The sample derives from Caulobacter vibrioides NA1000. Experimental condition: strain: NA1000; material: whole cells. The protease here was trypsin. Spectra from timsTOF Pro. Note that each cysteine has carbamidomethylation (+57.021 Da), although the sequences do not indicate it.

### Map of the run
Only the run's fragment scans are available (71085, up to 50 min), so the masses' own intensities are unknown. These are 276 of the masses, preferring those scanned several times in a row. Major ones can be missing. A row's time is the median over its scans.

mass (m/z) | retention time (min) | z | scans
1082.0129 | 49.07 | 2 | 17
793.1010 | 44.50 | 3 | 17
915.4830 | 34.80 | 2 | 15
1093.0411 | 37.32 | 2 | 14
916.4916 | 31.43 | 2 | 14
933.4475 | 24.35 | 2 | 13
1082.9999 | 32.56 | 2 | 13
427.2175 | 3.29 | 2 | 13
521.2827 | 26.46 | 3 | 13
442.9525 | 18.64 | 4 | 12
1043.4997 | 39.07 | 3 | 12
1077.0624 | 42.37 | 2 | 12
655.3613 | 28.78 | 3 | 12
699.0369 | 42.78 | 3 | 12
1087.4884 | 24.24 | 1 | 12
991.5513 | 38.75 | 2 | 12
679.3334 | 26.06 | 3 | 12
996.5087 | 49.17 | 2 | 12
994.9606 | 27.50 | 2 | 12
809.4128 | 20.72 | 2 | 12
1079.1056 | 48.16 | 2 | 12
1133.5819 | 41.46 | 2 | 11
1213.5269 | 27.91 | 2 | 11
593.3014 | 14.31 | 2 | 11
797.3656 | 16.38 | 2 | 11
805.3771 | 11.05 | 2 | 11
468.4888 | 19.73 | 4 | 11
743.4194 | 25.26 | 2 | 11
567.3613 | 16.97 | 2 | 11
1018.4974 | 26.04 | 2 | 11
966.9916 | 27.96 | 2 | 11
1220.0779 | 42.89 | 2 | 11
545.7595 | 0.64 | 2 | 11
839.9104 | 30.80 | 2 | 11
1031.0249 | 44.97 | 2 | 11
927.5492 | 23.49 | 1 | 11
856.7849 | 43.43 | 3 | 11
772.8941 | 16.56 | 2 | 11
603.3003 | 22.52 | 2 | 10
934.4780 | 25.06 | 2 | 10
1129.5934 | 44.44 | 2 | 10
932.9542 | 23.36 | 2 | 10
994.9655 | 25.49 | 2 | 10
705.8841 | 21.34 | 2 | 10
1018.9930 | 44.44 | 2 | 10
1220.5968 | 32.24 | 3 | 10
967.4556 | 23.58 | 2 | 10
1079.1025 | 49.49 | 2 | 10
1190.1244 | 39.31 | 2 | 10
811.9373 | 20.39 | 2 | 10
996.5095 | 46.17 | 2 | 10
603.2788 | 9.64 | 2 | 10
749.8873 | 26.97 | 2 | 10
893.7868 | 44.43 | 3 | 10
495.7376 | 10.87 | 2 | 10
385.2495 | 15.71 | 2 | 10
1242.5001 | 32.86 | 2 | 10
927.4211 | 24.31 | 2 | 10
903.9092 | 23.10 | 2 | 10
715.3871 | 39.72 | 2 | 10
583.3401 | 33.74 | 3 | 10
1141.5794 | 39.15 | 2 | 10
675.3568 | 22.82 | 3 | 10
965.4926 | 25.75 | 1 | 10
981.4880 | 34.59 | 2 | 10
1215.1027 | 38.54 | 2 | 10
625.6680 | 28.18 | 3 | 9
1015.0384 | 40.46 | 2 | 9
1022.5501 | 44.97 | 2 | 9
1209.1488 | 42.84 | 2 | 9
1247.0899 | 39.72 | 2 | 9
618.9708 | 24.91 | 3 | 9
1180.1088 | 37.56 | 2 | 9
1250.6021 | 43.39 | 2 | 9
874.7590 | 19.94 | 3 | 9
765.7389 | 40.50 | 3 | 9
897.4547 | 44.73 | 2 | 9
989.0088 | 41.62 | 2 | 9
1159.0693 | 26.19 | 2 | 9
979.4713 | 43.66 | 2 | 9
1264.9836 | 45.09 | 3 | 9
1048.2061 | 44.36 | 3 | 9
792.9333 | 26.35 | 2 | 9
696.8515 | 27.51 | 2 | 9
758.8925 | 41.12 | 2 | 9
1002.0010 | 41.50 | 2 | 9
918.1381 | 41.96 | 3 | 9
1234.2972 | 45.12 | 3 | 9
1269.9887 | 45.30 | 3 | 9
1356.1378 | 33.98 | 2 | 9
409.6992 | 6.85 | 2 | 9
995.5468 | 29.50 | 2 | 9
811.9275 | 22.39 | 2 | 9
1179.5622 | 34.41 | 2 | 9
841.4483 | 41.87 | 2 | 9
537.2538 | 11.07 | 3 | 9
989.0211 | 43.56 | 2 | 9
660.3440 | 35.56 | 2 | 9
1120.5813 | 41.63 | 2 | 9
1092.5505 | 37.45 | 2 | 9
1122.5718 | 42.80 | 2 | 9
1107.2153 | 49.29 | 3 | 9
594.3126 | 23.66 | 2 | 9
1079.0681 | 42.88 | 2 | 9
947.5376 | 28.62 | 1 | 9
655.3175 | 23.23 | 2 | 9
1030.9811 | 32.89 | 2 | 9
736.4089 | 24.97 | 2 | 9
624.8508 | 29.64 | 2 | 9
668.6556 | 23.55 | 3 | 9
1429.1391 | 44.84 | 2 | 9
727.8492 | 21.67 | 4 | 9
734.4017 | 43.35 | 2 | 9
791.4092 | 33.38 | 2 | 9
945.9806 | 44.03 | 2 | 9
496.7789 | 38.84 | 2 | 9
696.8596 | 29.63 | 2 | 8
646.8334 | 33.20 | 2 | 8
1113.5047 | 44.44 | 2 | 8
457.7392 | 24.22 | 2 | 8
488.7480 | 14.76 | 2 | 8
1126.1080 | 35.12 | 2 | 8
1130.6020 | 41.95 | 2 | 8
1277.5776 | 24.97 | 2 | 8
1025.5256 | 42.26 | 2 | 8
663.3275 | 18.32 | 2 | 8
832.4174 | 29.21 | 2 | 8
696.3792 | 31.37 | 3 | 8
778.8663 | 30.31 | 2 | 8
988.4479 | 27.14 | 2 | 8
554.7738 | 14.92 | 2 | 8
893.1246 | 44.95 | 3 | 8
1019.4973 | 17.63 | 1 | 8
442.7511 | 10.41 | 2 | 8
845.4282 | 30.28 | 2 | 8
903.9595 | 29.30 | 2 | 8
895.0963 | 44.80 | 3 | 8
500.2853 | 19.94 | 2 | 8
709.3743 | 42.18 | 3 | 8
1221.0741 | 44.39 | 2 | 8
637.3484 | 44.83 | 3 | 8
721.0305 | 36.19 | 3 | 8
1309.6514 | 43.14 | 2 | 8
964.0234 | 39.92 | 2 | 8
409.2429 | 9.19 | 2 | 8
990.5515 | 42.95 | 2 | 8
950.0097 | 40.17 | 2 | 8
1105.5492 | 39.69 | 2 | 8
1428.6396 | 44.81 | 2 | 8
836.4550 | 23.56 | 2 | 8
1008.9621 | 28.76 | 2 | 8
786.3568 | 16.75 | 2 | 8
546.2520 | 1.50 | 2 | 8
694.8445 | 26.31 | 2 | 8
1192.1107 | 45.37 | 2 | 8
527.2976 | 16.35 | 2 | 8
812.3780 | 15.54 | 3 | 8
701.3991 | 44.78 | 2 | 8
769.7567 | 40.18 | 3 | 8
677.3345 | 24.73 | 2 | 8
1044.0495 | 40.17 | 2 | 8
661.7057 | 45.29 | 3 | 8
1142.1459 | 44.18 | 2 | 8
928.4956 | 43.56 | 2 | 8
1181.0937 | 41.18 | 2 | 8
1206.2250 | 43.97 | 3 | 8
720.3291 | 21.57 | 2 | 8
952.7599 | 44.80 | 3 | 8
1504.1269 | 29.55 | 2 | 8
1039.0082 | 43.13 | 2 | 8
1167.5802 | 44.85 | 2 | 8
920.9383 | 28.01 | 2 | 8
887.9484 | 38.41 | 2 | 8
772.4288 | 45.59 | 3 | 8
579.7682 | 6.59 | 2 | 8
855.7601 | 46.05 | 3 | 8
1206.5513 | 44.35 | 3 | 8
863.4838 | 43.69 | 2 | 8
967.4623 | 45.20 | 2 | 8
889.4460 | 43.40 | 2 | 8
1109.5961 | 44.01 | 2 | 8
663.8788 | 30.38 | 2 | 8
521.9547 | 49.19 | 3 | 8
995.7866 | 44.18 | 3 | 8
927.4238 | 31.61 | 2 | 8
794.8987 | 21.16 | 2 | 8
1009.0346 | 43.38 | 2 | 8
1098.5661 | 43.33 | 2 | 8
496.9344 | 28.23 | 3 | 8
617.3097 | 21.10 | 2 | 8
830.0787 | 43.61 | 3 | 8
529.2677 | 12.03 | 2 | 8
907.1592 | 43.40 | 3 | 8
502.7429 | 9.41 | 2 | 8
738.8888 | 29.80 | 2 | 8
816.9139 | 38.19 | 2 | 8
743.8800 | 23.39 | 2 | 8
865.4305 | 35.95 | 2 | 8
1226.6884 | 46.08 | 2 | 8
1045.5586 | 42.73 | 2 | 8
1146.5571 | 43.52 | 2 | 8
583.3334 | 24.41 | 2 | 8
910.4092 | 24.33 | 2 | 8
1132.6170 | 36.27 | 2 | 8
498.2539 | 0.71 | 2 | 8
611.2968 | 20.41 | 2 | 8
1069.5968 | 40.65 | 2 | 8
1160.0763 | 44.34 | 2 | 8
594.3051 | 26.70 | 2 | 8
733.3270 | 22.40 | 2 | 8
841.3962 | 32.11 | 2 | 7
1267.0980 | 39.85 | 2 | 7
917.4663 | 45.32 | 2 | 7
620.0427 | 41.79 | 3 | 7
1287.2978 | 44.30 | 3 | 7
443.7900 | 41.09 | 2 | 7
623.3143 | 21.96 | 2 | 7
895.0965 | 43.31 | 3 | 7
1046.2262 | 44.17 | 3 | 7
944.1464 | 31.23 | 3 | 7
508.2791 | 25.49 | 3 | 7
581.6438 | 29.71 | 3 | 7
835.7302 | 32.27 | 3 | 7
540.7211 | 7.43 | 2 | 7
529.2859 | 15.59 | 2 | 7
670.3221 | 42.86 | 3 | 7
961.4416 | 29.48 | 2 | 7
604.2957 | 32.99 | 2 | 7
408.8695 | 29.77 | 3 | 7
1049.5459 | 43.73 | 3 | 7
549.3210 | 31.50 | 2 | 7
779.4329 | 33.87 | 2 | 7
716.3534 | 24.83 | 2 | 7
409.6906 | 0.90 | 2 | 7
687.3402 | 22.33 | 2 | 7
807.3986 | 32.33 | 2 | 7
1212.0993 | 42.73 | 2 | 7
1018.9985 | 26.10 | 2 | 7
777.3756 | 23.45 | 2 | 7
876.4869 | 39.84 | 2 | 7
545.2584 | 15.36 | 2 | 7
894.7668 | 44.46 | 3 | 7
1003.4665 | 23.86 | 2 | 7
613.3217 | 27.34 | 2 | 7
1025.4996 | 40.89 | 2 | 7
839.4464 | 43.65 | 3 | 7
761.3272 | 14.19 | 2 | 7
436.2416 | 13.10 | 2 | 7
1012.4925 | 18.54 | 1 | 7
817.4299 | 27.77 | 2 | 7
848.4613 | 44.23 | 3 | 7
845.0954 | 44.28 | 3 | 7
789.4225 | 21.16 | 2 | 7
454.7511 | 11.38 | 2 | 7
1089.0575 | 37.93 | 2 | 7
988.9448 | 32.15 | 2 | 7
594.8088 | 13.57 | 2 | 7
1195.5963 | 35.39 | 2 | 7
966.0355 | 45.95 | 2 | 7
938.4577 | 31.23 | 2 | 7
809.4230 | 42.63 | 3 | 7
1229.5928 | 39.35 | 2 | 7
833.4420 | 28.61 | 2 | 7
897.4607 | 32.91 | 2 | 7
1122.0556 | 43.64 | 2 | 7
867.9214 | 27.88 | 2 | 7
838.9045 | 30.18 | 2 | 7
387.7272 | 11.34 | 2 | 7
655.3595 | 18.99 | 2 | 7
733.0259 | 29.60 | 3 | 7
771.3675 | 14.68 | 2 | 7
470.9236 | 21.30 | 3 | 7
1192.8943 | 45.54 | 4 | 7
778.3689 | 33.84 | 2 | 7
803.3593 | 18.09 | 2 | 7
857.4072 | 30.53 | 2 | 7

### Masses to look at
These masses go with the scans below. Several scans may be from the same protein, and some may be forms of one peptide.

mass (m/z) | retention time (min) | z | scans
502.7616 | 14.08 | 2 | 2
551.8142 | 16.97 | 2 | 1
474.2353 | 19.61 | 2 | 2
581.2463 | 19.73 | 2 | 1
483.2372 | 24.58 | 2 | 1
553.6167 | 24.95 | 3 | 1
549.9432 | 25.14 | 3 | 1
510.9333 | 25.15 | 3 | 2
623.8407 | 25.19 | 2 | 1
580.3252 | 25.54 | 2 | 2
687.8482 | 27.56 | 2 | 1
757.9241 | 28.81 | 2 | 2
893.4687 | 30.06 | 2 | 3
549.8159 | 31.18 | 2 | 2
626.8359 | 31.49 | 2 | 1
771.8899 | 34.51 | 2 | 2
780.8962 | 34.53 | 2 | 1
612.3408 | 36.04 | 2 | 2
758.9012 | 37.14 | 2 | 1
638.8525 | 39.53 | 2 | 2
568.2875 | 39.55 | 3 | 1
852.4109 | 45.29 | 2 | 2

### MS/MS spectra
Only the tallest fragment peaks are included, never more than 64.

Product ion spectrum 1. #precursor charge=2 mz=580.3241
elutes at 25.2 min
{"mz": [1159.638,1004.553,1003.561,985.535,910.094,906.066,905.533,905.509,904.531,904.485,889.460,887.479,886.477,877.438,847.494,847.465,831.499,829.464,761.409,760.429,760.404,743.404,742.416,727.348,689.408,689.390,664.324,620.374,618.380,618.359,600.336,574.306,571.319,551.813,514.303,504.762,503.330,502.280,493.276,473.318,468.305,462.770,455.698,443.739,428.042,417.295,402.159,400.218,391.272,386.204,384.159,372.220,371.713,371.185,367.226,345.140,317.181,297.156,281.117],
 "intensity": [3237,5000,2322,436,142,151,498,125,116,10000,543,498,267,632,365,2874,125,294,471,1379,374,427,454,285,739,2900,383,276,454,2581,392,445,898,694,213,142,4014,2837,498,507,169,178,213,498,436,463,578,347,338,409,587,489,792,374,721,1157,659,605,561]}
What each peak is: 503.330 y4+, 618.359 y5+ +D, 689.390 y6+ +A, 760.429 y7+ +A, 847.465 y8+ +S, 904.485 y9+ +G, 1003.561 y10+ +V, 502.280 y10++, 551.813 y11++ +V, 400.218 b5+, 985.535 b11+, 493.276 b11++, 742.416 y7-H2O+, 743.404 y7-NH3+, 371.713 y7-H2O++, 829.464 y8-H2O+, 886.477 y9-H2O+, 443.739 y9-H2O++, 571.319 precursor-H2O++, 1159.638 precursor+, 345.140 internal SAAD
Possible peptides:
1. GVVGSAADSLKR (confident)

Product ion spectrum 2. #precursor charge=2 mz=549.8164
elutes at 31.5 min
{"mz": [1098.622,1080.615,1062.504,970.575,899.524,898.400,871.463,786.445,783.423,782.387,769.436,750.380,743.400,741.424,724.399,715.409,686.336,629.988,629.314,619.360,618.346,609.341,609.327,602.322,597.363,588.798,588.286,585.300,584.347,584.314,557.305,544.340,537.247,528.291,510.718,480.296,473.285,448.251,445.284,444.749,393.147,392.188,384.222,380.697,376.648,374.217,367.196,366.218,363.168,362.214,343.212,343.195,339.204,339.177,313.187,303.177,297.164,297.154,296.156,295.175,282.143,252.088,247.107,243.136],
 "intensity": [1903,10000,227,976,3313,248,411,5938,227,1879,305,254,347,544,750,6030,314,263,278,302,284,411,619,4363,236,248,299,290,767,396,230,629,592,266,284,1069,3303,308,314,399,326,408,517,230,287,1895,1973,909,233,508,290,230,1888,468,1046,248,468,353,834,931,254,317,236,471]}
What each peak is: 303.177 y2+ +QR, 374.217 y3+ +A, 473.285 y4+ +V, 602.322 y5+ +E, 715.409 y6+ +L, 786.445 y7+ +A, 899.524 y8+ +L, 970.575 y9+ +A, 313.187 b3+ +QAL, 384.222 b4+ +A, 584.314 y5-H2O+, 585.300 y5-NH3+, 295.175 b3-H2O+, 296.156 b3-NH3+, 366.218 b4-H2O+, 367.196 b4-NH3+, 609.327 b6-NH3+, 1098.622 precursor+, 243.136 internal LE
Possible peptides:
1. QALALEVAQR (confident)

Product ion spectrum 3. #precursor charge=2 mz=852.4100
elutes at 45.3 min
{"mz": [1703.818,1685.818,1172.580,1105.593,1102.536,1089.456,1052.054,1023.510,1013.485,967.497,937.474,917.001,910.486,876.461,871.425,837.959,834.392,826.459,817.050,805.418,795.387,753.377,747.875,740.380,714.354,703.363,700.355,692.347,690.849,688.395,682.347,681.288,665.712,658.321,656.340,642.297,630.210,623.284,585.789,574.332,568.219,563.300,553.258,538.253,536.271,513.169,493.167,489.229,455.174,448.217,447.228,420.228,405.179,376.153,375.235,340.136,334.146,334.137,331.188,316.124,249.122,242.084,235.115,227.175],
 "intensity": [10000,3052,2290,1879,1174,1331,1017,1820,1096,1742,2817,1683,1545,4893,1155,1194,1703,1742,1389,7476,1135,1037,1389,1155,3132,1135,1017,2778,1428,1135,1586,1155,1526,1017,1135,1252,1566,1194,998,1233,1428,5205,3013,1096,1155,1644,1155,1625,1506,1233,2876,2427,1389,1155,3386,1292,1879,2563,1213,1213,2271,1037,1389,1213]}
What each peak is: 375.235 y3+ +LSR, 563.300 y5+ +GM, 692.347 y6+ +E, 805.418 y7+ +I, 876.461 y8+ +A, 1023.510 y9+ +F, 585.789 y10++ +M[Oxidation], 714.354 y13++ +GLS, 334.137 b3+ +FEG, 447.228 b4+ +L, 681.288 b6+ +SM[Oxidation], 316.124 b3-H2O+, 249.122 a2+, 1703.818 precursor+, 405.179 internal GLSM[Oxidation]
Possible peptides:
1. FEGLSM[Oxidation]FAIEGMLSR (confident)

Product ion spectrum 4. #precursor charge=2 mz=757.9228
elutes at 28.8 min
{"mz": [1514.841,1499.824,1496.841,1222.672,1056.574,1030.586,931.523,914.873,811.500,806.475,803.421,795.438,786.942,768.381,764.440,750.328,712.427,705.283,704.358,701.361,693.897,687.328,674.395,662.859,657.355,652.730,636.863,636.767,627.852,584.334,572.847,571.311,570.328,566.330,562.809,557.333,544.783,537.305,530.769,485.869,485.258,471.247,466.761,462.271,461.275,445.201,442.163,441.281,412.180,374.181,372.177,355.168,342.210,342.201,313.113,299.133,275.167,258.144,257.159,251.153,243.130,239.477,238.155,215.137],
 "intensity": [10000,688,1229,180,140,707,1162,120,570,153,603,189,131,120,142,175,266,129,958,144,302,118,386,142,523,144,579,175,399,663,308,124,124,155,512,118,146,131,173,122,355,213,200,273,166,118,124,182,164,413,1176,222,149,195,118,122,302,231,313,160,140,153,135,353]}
What each peak is: 275.167 y2+ +QK, 461.275 y4+ +SV, 704.358 y6+ +NE, 803.421 y7+ +V, 931.523 y8+ +K, 1030.586 y9+ +V, 636.863 y11++ +EI, 243.130 b2+ +EI, 372.177 b3+ +E, 485.258 b4+ +I, 584.334 b5+ +V, 712.427 b6+ +K, 811.500 b7+ +V, 571.311 b10++ +NES, 257.159 y2-H2O+, 258.144 y2-NH3+, 687.328 y6-NH3+, 627.852 y11-H2O++, 1222.672 b11-H2O+, 215.137 a2+, 1514.841 precursor+, 342.201 internal EIV, 441.281 internal VKVN
Possible peptides:
1. EIEIVKVNESVQK (confident)

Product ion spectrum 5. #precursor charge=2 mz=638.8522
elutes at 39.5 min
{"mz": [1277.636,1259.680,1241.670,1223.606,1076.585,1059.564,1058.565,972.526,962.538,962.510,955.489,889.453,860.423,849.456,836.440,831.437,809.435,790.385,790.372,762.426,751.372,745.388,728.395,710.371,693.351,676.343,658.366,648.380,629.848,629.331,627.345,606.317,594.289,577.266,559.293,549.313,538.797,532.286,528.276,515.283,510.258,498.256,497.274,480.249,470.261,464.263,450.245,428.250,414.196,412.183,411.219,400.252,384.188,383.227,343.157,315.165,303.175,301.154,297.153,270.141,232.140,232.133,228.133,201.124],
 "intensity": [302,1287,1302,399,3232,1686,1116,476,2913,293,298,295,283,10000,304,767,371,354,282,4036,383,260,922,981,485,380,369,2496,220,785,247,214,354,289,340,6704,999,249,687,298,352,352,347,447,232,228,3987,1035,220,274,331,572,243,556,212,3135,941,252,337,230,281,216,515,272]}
What each peak is: 232.140 y2+ +GR, 303.175 y3+ +A, 450.245 y4+ +F, 549.313 y5+ +V, 648.380 y6+ +V, 762.426 y7+ +N, 849.456 y8+ +S, 962.538 y9+ +L, 1076.585 y10+ +N, 538.797 y10++, 201.124 b2+ +SL, 315.165 b3+ +N, 428.250 b4+ +L, 515.283 b5+ +S, 629.331 b6+ +N, 728.395 b7+ +V, 532.286 y5-NH3+, 745.388 y7-NH3+, 831.437 y8-H2O+, 1058.565 y10-H2O+, 1059.564 y10-NH3+, 297.153 b3-H2O+, 411.219 b4-NH3+, 497.274 b5-H2O+, 498.256 b5-NH3+, 710.371 b7-H2O+, 400.252 a4+, 629.848 precursor-H2O++, 228.133 internal LN
Possible peptides:
1. SLNLSNVVFAGR (confident)

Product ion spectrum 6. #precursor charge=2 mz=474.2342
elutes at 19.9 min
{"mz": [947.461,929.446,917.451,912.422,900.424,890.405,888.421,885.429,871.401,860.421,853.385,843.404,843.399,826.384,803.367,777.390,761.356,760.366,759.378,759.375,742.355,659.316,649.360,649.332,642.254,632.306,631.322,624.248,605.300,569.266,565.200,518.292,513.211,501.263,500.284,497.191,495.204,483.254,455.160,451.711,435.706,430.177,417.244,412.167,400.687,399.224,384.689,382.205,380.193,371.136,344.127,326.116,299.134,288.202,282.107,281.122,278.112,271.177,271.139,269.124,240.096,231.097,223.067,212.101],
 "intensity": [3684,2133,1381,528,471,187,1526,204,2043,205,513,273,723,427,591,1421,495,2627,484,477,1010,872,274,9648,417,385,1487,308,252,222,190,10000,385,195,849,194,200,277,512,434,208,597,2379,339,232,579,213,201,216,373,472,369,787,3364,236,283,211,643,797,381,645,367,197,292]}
What each peak is: 288.202 y2+ +LR, 417.244 y3+ +E, 518.292 y4+ +T, 649.332 y5+ +M, 777.390 y6+ +Q, 860.421 y7+ +T[Dehydrated], 299.134 b3+ +ST[Dehydrated]Q, 430.177 b4+ +M, 271.177 y2-NH3+, 500.284 y4-H2O+, 501.263 y4-NH3+, 631.322 y5-H2O+, 632.306 y5-NH3+, 759.378 y6-H2O+, 760.366 y6-NH3+, 380.193 y6-H2O++, 843.404 y7-NH3+, 281.122 b3-H2O+, 282.107 b3-NH3+, 412.167 b4-H2O+, 513.211 b5-H2O+, 642.254 b6-H2O+, 271.139 a3+, 947.461 precursor+, 212.101 internal T[Dehydrated]Q, 231.097 internal TE
Possible peptides:
1. ST[Dehydrated]QMTELR (fairly confident)
2. S[Dehydrated]TQMTELR (doubtful)

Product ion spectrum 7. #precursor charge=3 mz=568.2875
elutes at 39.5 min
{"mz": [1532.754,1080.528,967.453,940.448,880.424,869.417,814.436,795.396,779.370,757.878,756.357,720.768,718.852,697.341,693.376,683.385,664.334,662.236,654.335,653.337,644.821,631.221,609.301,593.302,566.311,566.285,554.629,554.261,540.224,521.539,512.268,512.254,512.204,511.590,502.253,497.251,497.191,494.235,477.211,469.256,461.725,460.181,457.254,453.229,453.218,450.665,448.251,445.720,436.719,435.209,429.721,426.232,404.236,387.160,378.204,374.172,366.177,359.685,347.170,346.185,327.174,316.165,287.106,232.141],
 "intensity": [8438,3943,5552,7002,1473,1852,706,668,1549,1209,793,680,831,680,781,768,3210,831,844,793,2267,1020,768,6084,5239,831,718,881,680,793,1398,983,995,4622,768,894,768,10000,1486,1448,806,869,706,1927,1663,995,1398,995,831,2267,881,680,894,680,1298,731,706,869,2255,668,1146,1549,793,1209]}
What each peak is: 232.141 y2+ +GR, 347.170 y3+ +D, 494.235 y4+ +F, 593.302 y5+ +V, 664.334 y6+ +A, 779.370 y7+ +D, 880.424 y8+ +T, 967.453 y9+ +S, 1080.528 y10+ +L, 609.301 y11++ +H, 644.821 y12++ +A, 1532.754 y14+ +PF, 511.590 y14+++, 477.211 y4-NH3+, 757.878 y14-H2O++, 316.165 internal PFA, 469.256 internal FAHL, 566.311 internal PFAHL
Possible peptides:
1. GLPFAHLSTDAVFDGR (confident)

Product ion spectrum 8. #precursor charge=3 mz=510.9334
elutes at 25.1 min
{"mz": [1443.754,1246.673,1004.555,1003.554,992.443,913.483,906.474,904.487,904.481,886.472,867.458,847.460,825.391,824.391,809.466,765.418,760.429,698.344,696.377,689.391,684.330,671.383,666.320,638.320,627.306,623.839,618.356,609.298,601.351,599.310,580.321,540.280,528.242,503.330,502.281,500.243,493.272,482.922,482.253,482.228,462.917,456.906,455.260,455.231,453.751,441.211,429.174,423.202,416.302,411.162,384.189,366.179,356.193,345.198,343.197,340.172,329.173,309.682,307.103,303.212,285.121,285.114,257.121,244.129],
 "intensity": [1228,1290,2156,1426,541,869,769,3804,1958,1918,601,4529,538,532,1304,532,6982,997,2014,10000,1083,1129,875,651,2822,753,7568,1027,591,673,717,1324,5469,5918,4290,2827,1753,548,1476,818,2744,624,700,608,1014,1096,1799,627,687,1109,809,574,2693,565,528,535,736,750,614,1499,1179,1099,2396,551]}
What each peak is: 303.212 y2+ +KR, 416.302 y3+ +L, 503.330 y4+ +S, 618.356 y5+ +D, 309.682 y5++, 689.391 y6+ +A, 345.198 y6++, 760.429 y7+ +A, 847.460 y8+ +S, 904.487 y9+ +G, 1003.554 y10+ +V, 502.281 y10++, 580.321 y12++ +GV, 1246.673 y13+ +S, 623.839 y13++, 285.121 b4+, 429.174 b6+ +SG, 528.242 b7+ +V, 627.306 b8+ +V, 684.330 b9+ +G, 671.383 y6-H2O+, 886.472 y9-H2O+, 493.272 y10-H2O++, 1443.754 y16-H2O+, 411.162 b6-H2O+, 609.298 b8-H2O+, 666.320 b9-H2O+, 824.391 b11-H2O+, 500.243 a7+, 599.310 a8+, 244.129 internal SGV, 343.197 internal SGVV, 825.391 b11-H2O+ M+1
Possible peptides:
1. S[Dehydrated]GSASGVVGSAADSLKR (tentative)
2. SGS[Dehydrated]ASGVVGSAADSLKR (tentative)

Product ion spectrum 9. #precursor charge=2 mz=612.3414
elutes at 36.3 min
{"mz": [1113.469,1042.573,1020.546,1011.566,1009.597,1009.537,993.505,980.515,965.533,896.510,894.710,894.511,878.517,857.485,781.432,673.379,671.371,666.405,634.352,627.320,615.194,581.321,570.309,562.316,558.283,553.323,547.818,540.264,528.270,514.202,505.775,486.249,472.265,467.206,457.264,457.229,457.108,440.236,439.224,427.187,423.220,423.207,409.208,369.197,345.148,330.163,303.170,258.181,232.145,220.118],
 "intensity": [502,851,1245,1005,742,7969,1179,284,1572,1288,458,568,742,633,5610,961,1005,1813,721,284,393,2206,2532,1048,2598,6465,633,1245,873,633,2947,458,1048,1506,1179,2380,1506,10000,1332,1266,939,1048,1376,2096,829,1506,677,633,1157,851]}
What each peak is: 369.197 y3+ +HGR, 440.236 y4+ +A, 553.323 y5+ +I, 666.405 y6+ +L, 781.432 y7+ +D, 894.511 y8+ +L, 1009.537 y9+ +D, 330.163 b3+ +TLD, 558.283 b5+ +LD, 671.371 b6+ +L, 423.207 y4-NH3+, 540.264 b5-H2O+, 457.229 internal LDLD
Possible peptides:
1. TLDLDLIAHGR (confident)

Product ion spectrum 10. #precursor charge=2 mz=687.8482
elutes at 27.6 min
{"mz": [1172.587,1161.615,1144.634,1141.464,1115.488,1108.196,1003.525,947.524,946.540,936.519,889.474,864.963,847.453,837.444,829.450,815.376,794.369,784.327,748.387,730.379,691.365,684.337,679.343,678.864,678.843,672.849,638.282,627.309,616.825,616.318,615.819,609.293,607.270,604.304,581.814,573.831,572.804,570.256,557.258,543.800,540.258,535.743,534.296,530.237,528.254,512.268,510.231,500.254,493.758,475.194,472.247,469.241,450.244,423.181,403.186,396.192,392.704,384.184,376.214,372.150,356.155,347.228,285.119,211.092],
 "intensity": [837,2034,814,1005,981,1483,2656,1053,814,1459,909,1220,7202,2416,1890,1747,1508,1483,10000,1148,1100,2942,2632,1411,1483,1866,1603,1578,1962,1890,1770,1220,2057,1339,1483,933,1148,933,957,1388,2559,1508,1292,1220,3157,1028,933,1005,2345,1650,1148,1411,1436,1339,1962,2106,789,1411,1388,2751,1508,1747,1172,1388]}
What each peak is: 347.228 y3+ +SLK, 691.365 y7+, 748.387 y8+ +G, 847.453 y9+ +V, 1003.525 y11+ +GV, 1161.615 y13+ +AS, 615.819 y14++ +S[Dehydrated], 285.119 b4+, 372.150 b5+ +S, 627.309 b8+ +GVV, 684.337 b9+ +G, 1115.488 b14+, 730.379 y8-H2O+, 829.450 y9-H2O+, 493.758 y11-NH3++, 572.804 y13-NH3++, 510.231 b7-H2O+, 609.293 b8-H2O+, 678.843 precursor-H2O++, 679.343 precursor-NH3++, 616.318 y14++ M+1, 616.825 y14++ M+2
Possible peptides:
1. SGS[Dehydrated]ASGVVGSAADSLK (tentative)
2. S[Dehydrated]GSASGVVGSAADSLK (doubtful)
3. SGSAS[Dehydrated]GVVGSAADSLK (doubtful)

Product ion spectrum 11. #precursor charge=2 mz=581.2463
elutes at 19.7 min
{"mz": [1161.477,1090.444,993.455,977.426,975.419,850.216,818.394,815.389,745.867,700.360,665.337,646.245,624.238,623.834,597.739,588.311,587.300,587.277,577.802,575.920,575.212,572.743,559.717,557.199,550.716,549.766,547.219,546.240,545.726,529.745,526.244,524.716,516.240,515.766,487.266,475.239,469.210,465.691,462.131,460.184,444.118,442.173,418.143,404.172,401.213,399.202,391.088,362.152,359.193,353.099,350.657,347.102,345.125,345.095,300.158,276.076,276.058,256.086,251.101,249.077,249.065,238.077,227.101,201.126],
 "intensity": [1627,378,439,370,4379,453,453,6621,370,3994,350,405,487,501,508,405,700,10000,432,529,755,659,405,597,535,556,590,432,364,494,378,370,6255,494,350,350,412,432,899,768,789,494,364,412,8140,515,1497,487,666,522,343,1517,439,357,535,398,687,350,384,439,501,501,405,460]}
What each peak is: 401.213 y3+ +PER, 516.240 y4+ +D, 587.277 y5+ +A, 700.360 y6+ +L, 815.389 y7+ +D, 975.419 y8+ +C, 1090.444 y9+ +D, 545.726 y9++, 347.102 b3+ +ADC, 462.131 b4+ +D, 575.212 b5+ +L, 646.245 b6+ +A, 444.118 b4-H2O+, 557.199 b5-H2O+, 547.219 a5+, 1161.477 precursor+, 227.101 internal PE, 391.088 internal DCD, 460.184 internal CDLA
Possible peptides:
1. ADCDLADPER (confident)

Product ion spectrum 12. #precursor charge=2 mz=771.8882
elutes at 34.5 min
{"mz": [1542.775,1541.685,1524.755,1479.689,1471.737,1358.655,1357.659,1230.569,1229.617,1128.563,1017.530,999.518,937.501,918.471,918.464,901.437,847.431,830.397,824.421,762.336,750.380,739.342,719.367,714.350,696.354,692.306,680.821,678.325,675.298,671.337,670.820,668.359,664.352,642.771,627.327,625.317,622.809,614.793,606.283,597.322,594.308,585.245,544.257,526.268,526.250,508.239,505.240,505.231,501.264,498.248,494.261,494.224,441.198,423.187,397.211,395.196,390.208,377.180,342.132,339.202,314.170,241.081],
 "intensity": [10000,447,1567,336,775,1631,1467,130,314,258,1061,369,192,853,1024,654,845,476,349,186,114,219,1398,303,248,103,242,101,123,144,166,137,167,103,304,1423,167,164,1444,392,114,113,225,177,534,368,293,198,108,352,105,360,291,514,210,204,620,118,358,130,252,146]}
What each peak is: 390.208 y3+ +QSR, 505.240 y4+ +D, 606.283 y5+ +T, 719.367 y6+ +L, 847.431 y7+ +Q, 918.464 y8+ +A, 1017.530 y9+ +V, 1128.563 y10+ +E[Dehydrated], 1229.617 y11+ +T, 1358.655 y12+ +E, 1471.737 y13+ +L, 314.170 b3+ +ALE, 526.250 b5+ +TE[Dehydrated], 625.317 b6+ +V, 696.354 b7+ +A, 824.421 b8+ +Q, 937.501 b9+ +L, 830.397 y7-NH3+, 901.437 y8-NH3+, 999.518 y9-H2O+, 670.820 y12-H2O++, 397.211 b4-H2O+, 508.239 b5-H2O+, 597.322 a6+, 668.359 a7+, 1542.775 precursor+, 342.132 internal ETE[Dehydrated], 441.198 internal ETE[Dehydrated]V
Possible peptides:
1. ALETE[Dehydrated]VAQLTDQSR (tentative)
2. ALET[Dehydrated]EVAQLTDQSR (tentative)

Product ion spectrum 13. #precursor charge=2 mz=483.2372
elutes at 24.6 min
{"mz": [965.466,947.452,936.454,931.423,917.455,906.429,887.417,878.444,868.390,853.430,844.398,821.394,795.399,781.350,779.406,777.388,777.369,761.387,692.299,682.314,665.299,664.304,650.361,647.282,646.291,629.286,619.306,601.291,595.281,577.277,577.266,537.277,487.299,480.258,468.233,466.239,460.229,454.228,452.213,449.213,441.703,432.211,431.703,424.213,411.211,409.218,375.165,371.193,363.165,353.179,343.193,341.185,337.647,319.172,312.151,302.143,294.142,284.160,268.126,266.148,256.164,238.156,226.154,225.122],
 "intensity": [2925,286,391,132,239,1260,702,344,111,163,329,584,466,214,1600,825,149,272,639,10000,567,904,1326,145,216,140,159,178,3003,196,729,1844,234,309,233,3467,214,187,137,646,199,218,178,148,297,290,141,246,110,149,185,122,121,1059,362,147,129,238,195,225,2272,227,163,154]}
What each peak is: 319.172 y3+ +GSR, 466.239 y4+ +F, 595.281 y5+ +E, 682.314 y6+ +S, 795.399 y7+ +L, 284.160 b3+ +ST[Dehydrated]L, 371.193 b4+ +S, 302.143 y3-NH3+, 449.213 y4-NH3+, 577.277 y5-H2O+, 664.304 y6-H2O+, 777.388 y7-H2O+, 266.148 b3-H2O+, 353.179 b4-H2O+, 629.286 b6-H2O+, 256.164 a3+, 965.466 precursor+
Possible peptides:
1. ST[Dehydrated]LSEFGSR (leaning)
2. S[Dehydrated]TLSEFGSR (doubtful)

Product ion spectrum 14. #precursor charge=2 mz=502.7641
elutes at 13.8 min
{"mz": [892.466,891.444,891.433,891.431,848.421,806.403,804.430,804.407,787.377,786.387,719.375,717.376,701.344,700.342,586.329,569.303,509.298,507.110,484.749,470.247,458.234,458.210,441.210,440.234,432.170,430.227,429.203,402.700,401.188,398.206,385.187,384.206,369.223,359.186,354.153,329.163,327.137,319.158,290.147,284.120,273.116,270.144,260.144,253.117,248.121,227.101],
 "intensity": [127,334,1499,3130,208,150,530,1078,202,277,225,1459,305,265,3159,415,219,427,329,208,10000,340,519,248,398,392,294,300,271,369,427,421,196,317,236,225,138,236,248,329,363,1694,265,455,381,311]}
What each peak is: 290.147 y2+ +DR, 458.234 y4+ +PA, 586.329 y5+ +K, 717.376 y6+ +M, 359.186 y6++, 804.407 y7+ +S, 402.700 y7++, 891.433 y8+ +S, 273.116 y2-NH3+, 440.234 y4-H2O+, 441.210 y4-NH3+, 569.303 y5-NH3+, 700.342 y6-NH3+, 786.387 y7-H2O+, 787.377 y7-NH3+, 270.144 b3-H2O+, 401.188 b4-H2O+, 260.144 internal MK
Possible peptides:
1. LSSMKPADR (confident)

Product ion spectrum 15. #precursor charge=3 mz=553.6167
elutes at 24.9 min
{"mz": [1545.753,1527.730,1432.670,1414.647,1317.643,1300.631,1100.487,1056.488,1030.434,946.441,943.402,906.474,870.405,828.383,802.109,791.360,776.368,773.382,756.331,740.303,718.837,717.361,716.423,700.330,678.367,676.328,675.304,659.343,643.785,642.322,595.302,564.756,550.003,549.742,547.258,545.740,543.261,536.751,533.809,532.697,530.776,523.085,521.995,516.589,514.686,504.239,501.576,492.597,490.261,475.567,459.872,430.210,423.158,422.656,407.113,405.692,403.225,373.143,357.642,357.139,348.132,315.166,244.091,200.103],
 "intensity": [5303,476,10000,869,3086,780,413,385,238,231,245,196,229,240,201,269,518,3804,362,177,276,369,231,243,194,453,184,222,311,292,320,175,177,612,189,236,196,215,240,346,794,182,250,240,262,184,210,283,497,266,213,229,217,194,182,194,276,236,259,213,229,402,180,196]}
What each peak is: 403.225 y4+, 490.261 y5+ +S, 676.328 y7+ +AD, 791.360 y8+ +D, 530.776 y10++ +IR, 595.302 y11++ +E, 1317.643 y12+ +Q, 1432.670 y13+ +D, 1545.753 y14+ +L, 773.382 y14++, 315.166 y3-NH3+, 1300.631 y12-NH3+, 1414.647 y13-H2O+, 1527.730 y14-H2O+, 200.103 internal AQ, 244.091 internal DQ
Possible peptides:
1. ILDQEIRDADSAQGK (confident)

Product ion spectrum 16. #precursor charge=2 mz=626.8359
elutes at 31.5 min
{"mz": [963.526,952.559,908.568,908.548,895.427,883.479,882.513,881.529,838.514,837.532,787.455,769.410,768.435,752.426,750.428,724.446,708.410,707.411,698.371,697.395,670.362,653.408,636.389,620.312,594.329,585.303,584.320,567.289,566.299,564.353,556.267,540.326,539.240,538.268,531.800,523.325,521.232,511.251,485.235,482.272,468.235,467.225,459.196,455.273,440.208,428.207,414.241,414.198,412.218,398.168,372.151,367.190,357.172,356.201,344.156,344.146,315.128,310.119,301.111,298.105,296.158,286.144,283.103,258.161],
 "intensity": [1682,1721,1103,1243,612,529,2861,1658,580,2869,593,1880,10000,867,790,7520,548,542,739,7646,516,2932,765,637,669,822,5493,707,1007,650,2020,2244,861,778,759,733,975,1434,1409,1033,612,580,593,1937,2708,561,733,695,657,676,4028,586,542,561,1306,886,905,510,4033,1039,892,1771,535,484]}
What each peak is: -
Possible peptides: unassigned

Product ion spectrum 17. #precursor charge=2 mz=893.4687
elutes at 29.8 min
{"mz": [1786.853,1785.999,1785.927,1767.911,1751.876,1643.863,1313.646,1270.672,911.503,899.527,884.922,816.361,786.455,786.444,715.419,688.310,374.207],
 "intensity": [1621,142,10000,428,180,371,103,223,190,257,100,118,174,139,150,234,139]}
Compared with scan 2, the neutral mass is about 687.30 Da heavier. The peaks in common include that scan's y3+, y6+, y7+ and y8+.
What each peak is: 374.207 y3+ +AQR, 715.419 y6+ +LEV, 786.444 y7+ +A, 899.527 y8+ +L, 1270.672 y12+, 1643.863 y15+ +MNK, 688.310 b7+, 816.361 b8+ +Q, 1313.646 b13+, 1785.927 precursor+
Possible peptides:
1. AAMNKGDQALALEVAQR (fairly confident)

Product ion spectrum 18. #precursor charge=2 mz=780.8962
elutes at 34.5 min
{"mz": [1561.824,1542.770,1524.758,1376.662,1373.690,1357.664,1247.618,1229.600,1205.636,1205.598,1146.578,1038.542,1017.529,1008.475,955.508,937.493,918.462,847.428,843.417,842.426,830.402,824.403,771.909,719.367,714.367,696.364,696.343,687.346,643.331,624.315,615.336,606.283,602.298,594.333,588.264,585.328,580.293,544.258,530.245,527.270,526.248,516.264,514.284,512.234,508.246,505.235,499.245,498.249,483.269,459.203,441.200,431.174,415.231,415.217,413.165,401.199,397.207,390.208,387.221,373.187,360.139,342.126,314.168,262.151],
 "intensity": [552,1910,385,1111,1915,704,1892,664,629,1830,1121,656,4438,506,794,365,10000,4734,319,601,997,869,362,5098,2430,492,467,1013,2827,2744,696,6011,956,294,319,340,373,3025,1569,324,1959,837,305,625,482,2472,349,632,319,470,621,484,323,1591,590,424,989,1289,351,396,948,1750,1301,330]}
What each peak is: 262.151 y2+ +SR, 390.208 y3+ +Q, 505.235 y4+ +D, 606.283 y5+ +T, 719.367 y6+ +L, 847.428 y7+ +Q, 918.462 y8+ +A, 1017.529 y9+ +V, 1146.578 y10+ +E, 1247.618 y11+ +T, 624.315 y11++, 1376.662 y12+ +E, 314.168 b3+ +ALE, 415.217 b4+ +T, 544.258 b5+ +E, 643.331 b6+ +V, 714.367 b7+ +A, 842.426 b8+ +Q, 955.508 b9+ +L, 373.187 y3-NH3+, 588.264 y5-H2O+, 830.402 y7-NH3+, 1229.600 y11-H2O+, 397.207 b4-H2O+, 526.248 b5-H2O+, 696.364 b7-H2O+, 824.403 b8-H2O+, 937.493 b9-H2O+, 1038.542 b10-H2O+, 387.221 a4+, 516.264 a5+, 615.336 a6+, 342.126 internal ETE-H2O, 360.139 internal ETE
Possible peptides:
1. ALETEVAQLTDQSR (confident)

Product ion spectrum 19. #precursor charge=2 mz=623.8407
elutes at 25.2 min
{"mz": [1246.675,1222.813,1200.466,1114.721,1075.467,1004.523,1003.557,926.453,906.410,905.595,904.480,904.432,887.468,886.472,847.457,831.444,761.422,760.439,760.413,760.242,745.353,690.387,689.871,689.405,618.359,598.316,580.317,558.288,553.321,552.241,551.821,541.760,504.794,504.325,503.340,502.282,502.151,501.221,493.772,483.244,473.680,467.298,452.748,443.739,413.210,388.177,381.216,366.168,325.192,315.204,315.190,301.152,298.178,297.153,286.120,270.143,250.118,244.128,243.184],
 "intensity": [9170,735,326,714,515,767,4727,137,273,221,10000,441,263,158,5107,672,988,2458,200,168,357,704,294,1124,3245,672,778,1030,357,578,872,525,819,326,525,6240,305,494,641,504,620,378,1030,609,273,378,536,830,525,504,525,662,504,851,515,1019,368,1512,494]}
Relative to scan 1, this peptide measures about 87.03 Da heavier. The peaks in common include scan 1's y5+, y6+, y7+, y8+, y9+, y10+, y10++ and y11++.
What each peak is: 503.340 y4+, 618.359 y5+ +D, 689.405 y6+ +A, 760.439 y7+ +A, 847.457 y8+ +S, 904.480 y9+ +G, 452.748 y9++, 1003.557 y10+ +V, 502.282 y10++, 551.821 y11++ +V, 580.317 y12++ +G, 244.128 b3+ +SGV, 558.288 b7+, 886.472 y9-H2O+, 887.468 y9-NH3+, 443.739 y9-H2O++, 493.772 y10-NH3++, 325.192 b4-H2O+, 926.453 b11-H2O+, 1246.675 precursor+
Possible peptides:
1. SGVVGSAADSLKR (confident)

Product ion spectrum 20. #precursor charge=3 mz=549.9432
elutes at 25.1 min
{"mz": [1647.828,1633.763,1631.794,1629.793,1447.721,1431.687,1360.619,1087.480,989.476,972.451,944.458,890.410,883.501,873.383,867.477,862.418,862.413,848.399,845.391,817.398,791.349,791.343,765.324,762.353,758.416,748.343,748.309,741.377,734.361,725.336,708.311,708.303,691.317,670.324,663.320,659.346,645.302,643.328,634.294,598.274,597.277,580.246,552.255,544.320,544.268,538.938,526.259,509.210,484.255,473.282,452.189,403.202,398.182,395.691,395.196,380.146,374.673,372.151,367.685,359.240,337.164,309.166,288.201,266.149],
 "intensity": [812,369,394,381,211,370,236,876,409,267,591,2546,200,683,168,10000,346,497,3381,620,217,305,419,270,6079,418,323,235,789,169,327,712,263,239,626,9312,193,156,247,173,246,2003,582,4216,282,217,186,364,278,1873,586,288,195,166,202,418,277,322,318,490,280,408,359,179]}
What each peak is: 288.201 y2+ +LR, 359.240 y3+ +A, 473.282 y4+ +N, 544.320 y5+ +A, 659.346 y6+ +D, 758.416 y7+ +V, 337.164 b4+, 452.189 b5+ +D, 509.210 b6+ +G, 580.246 b7+ +A, 708.303 b8+ +Q, 791.343 b9+ +T[Dehydrated], 890.410 b10+ +V, 989.476 b11+ +V, 645.302 b14++ +DAN, 1360.619 b15+ +A, 1431.687 y14-NH3+, 873.383 b10-NH3+, 972.451 b11-NH3+, 1087.480 b12-NH3+, 309.166 a4+, 552.255 a7+, 862.413 a10+, 544.268 precursor-NH3+++, 1647.828 precursor+, 372.151 internal DGAQ
Possible peptides:
1. GAAHDGAQT[Dehydrated]VVDANALR (fairly confident)

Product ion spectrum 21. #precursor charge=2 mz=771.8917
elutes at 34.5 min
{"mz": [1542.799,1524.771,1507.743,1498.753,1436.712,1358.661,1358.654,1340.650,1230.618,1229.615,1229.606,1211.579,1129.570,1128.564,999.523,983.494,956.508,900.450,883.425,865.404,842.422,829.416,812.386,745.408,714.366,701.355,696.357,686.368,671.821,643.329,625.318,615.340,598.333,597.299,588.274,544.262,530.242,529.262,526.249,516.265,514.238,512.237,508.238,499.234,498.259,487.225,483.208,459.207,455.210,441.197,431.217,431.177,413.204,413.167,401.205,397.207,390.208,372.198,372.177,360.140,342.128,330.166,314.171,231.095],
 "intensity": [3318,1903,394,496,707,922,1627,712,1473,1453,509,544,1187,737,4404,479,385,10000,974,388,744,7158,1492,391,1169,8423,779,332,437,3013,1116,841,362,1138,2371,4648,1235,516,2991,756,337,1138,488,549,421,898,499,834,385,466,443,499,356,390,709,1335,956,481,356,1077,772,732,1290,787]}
Against scan 18, this peptide measures about 18.01 Da lighter. The peaks in common include scan 18's b3+, b5+, b6+, b7+, b8+ and y3+. Shifted by that mass: scan 18's y4+ to 487.225, y5+ to 588.274, y6+ to 701.355, y7+ to 829.416, y8+ to 900.450.
What each peak is: 390.208 y3+ +QSR, 487.225 y4+ +D[Dehydrated], 588.274 y5+ +T, 701.355 y6+ +L, 829.416 y7+ +Q, 900.450 y8+ +A, 999.523 y9+ +V, 1128.564 y10+ +E, 1229.615 y11+ +T, 1358.654 y12+ +E, 314.171 b3+ +ALE, 544.262 b5+ +TE, 643.329 b6+ +V, 714.366 b7+ +A, 842.422 b8+ +Q, 372.198 y3-H2O+, 812.386 y7-NH3+, 883.425 y8-NH3+, 1340.650 y12-H2O+, 397.207 b4-H2O+, 526.249 b5-H2O+, 625.318 b6-H2O+, 696.357 b7-H2O+, 516.265 a5+, 686.368 a7+, 231.095 internal ET, 330.166 internal TEV, 342.128 internal ETE-H2O, 360.140 internal ETE, 401.205 internal TEVA, 459.207 internal ETEV, 1230.618 y11+ M+1
Possible peptides:
1. ALETEVAQLTD[Dehydrated]QSR (tentative)
2. ALETEVAQLTDQS[Dehydrated]R (doubtful)
3. ALETEVAQLT[Dehydrated]DQSR (doubtful)

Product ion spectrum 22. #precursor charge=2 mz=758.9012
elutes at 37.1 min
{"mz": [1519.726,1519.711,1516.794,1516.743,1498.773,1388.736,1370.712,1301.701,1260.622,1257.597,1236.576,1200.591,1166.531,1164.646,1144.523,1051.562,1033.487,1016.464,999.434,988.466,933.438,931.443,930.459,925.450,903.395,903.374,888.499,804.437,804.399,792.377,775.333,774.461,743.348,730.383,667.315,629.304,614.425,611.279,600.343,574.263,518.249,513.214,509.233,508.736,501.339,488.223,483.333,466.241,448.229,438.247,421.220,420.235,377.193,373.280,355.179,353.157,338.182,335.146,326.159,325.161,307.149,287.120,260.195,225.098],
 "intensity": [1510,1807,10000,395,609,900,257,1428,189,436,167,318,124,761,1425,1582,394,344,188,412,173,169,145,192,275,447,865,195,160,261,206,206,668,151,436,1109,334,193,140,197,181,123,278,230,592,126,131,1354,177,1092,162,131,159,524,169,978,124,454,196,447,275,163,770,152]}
What each peak is: 260.195 y2+ +LK, 373.280 y3+ +L, 501.339 y4+ +Q, 614.425 y5+ +L, 774.461 y6+ +C, 888.499 y7+ +N, 1051.562 y8+ +Y, 1164.646 y9+ +L, 1301.701 y10+ +H, 1388.736 y11+ +S, 730.383 y12++ +A, 353.157 b4+, 466.241 b5+ +L, 629.304 b6+ +Y, 743.348 b7+ +N, 903.374 b8+ +C, 1016.464 b9+ +L, 508.736 b9++, 1144.523 b10+ +Q, 1257.597 b11+ +L, 483.333 y4-H2O+, 335.146 b4-H2O+, 448.229 b5-H2O+, 999.434 b9-NH3+, 325.161 a4+, 438.247 a5+, 988.466 a9+, 1516.794 precursor+, 225.098 internal SH, 338.182 internal SHL, 509.233 b9++ M+1
Possible peptides:
1. GASHLYNCLQLLK (confident)

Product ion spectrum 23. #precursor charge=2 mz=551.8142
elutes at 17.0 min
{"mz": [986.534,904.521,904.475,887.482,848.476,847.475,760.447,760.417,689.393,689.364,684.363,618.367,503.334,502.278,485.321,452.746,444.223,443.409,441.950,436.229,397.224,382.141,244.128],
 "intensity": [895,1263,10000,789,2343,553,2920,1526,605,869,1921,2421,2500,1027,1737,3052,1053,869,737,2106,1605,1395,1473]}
Compared with scan 1, the neutral mass is about 57.02 Da lighter. Recurring here: scan 1's y4+, y5+, y6+, y7+, y8+, y9+ and y10++.
What each peak is: 503.334 y4+, 618.367 y5+ +D, 689.393 y6+ +A, 760.417 y7+ +A, 847.475 y8+ +S, 904.475 y9+ +G, 452.746 y9++, 502.278 y10++ +V, 485.321 y4-H2O+, 986.534 y10-NH3+, 244.128 internal VGS
Possible peptides:
1. VVGSAADSLKR (confident)

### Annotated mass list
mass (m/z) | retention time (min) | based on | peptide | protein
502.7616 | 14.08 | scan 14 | LSSMKPADR | Glycosyltransferase (A0A0H3C5G9)
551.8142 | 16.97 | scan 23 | VVGSAADSLKR | PspA/IM30 family regulatory protein (A0A0H3CC43)
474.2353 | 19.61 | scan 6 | ST[Dehydrated]QMTELR (site uncertain) | PspA/IM30 family regulatory protein (A0A0H3CC43)
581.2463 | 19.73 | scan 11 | ADCDLADPER | dTDP-4-dehydrorhamnose reductase (A0A0H3CFS1)
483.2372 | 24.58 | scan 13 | ST[Dehydrated]LSEFGSR (site uncertain) | Glycosyltransferase (A0A0H3C5G9)
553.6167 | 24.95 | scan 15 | ILDQEIRDADSAQGK | PspA/IM30 family regulatory protein (A0A0H3CC43)
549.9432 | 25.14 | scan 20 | GAAHDGAQT[Dehydrated]VVDANALR | PspA/IM30 family regulatory protein (A0A0H3CC43)
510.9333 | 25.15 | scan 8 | S[Dehydrated]GSASGVVGSAADSLKR (site uncertain) | PspA/IM30 family regulatory protein (A0A0H3CC43)
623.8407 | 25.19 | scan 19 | SGVVGSAADSLKR | PspA/IM30 family regulatory protein (A0A0H3CC43)
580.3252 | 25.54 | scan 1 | GVVGSAADSLKR | PspA/IM30 family regulatory protein (A0A0H3CC43)
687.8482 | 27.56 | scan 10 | SGS[Dehydrated]ASGVVGSAADSLK (site uncertain) | PspA/IM30 family regulatory protein (A0A0H3CC43)
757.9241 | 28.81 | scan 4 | EIEIVKVNESVQK | PspA/IM30 family regulatory protein (A0A0H3CC43)
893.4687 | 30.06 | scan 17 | AAMNKGDQALALEVAQR | PspA/IM30 family regulatory protein (A0A0H3CC43)
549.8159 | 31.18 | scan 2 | QALALEVAQR | PspA/IM30 family regulatory protein (A0A0H3CC43)
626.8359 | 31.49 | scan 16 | unassigned | -
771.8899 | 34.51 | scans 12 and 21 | ALETEVAQLTD[Dehydrated]QSR (site uncertain) | PspA/IM30 family regulatory protein (A0A0H3CC43)
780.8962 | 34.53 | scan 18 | ALETEVAQLTDQSR | PspA/IM30 family regulatory protein (A0A0H3CC43)
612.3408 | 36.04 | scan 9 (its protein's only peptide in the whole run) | TLDLDLIAHGR | 2-amino-4-hydroxy-6-hydroxymethyldihydropteridine pyrophosphokinase (A0A0H3C8J4) (rests on one peptide)
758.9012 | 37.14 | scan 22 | GASHLYNCLQLLK | Glycosyltransferase (A0A0H3C5G9)
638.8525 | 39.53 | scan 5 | SLNLSNVVFAGR | Glycosyltransferase (A0A0H3C5G9)
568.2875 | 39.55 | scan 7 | GLPFAHLSTDAVFDGR | dTDP-4-dehydrorhamnose reductase (A0A0H3CFS1)
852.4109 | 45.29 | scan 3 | FEGLSM[Oxidation]FAIEGMLSR | Glycosyltransferase (A0A0H3C5G9)

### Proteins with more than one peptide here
- Scans 1, 2, 4, 6, 8, 10, 12, 15, 17, 18, 19, 20, 21 and 23: 12 peptides of PspA/IM30 family regulatory protein (CCNA_02447, A0A0H3CC43). These scans cover residues 13-44, 58-71, 79-95, 107-114, 137-149 and 158-174 of its 252 residues.
- Scans 3, 5, 13, 14 and 22: 5 peptides of Glycosyltransferase (CCNA_00466, A0A0H3C5G9). These scans cover residues 253-261, 284-295, 317-331, 374-382 and 400-412 of its 414 residues.
- Scans 7 and 11: 2 peptides of dTDP-4-dehydrorhamnose reductase (CCNA_03730, A0A0H3CFS1). These scans cover residues 32-41 and 92-107 of its 293 residues.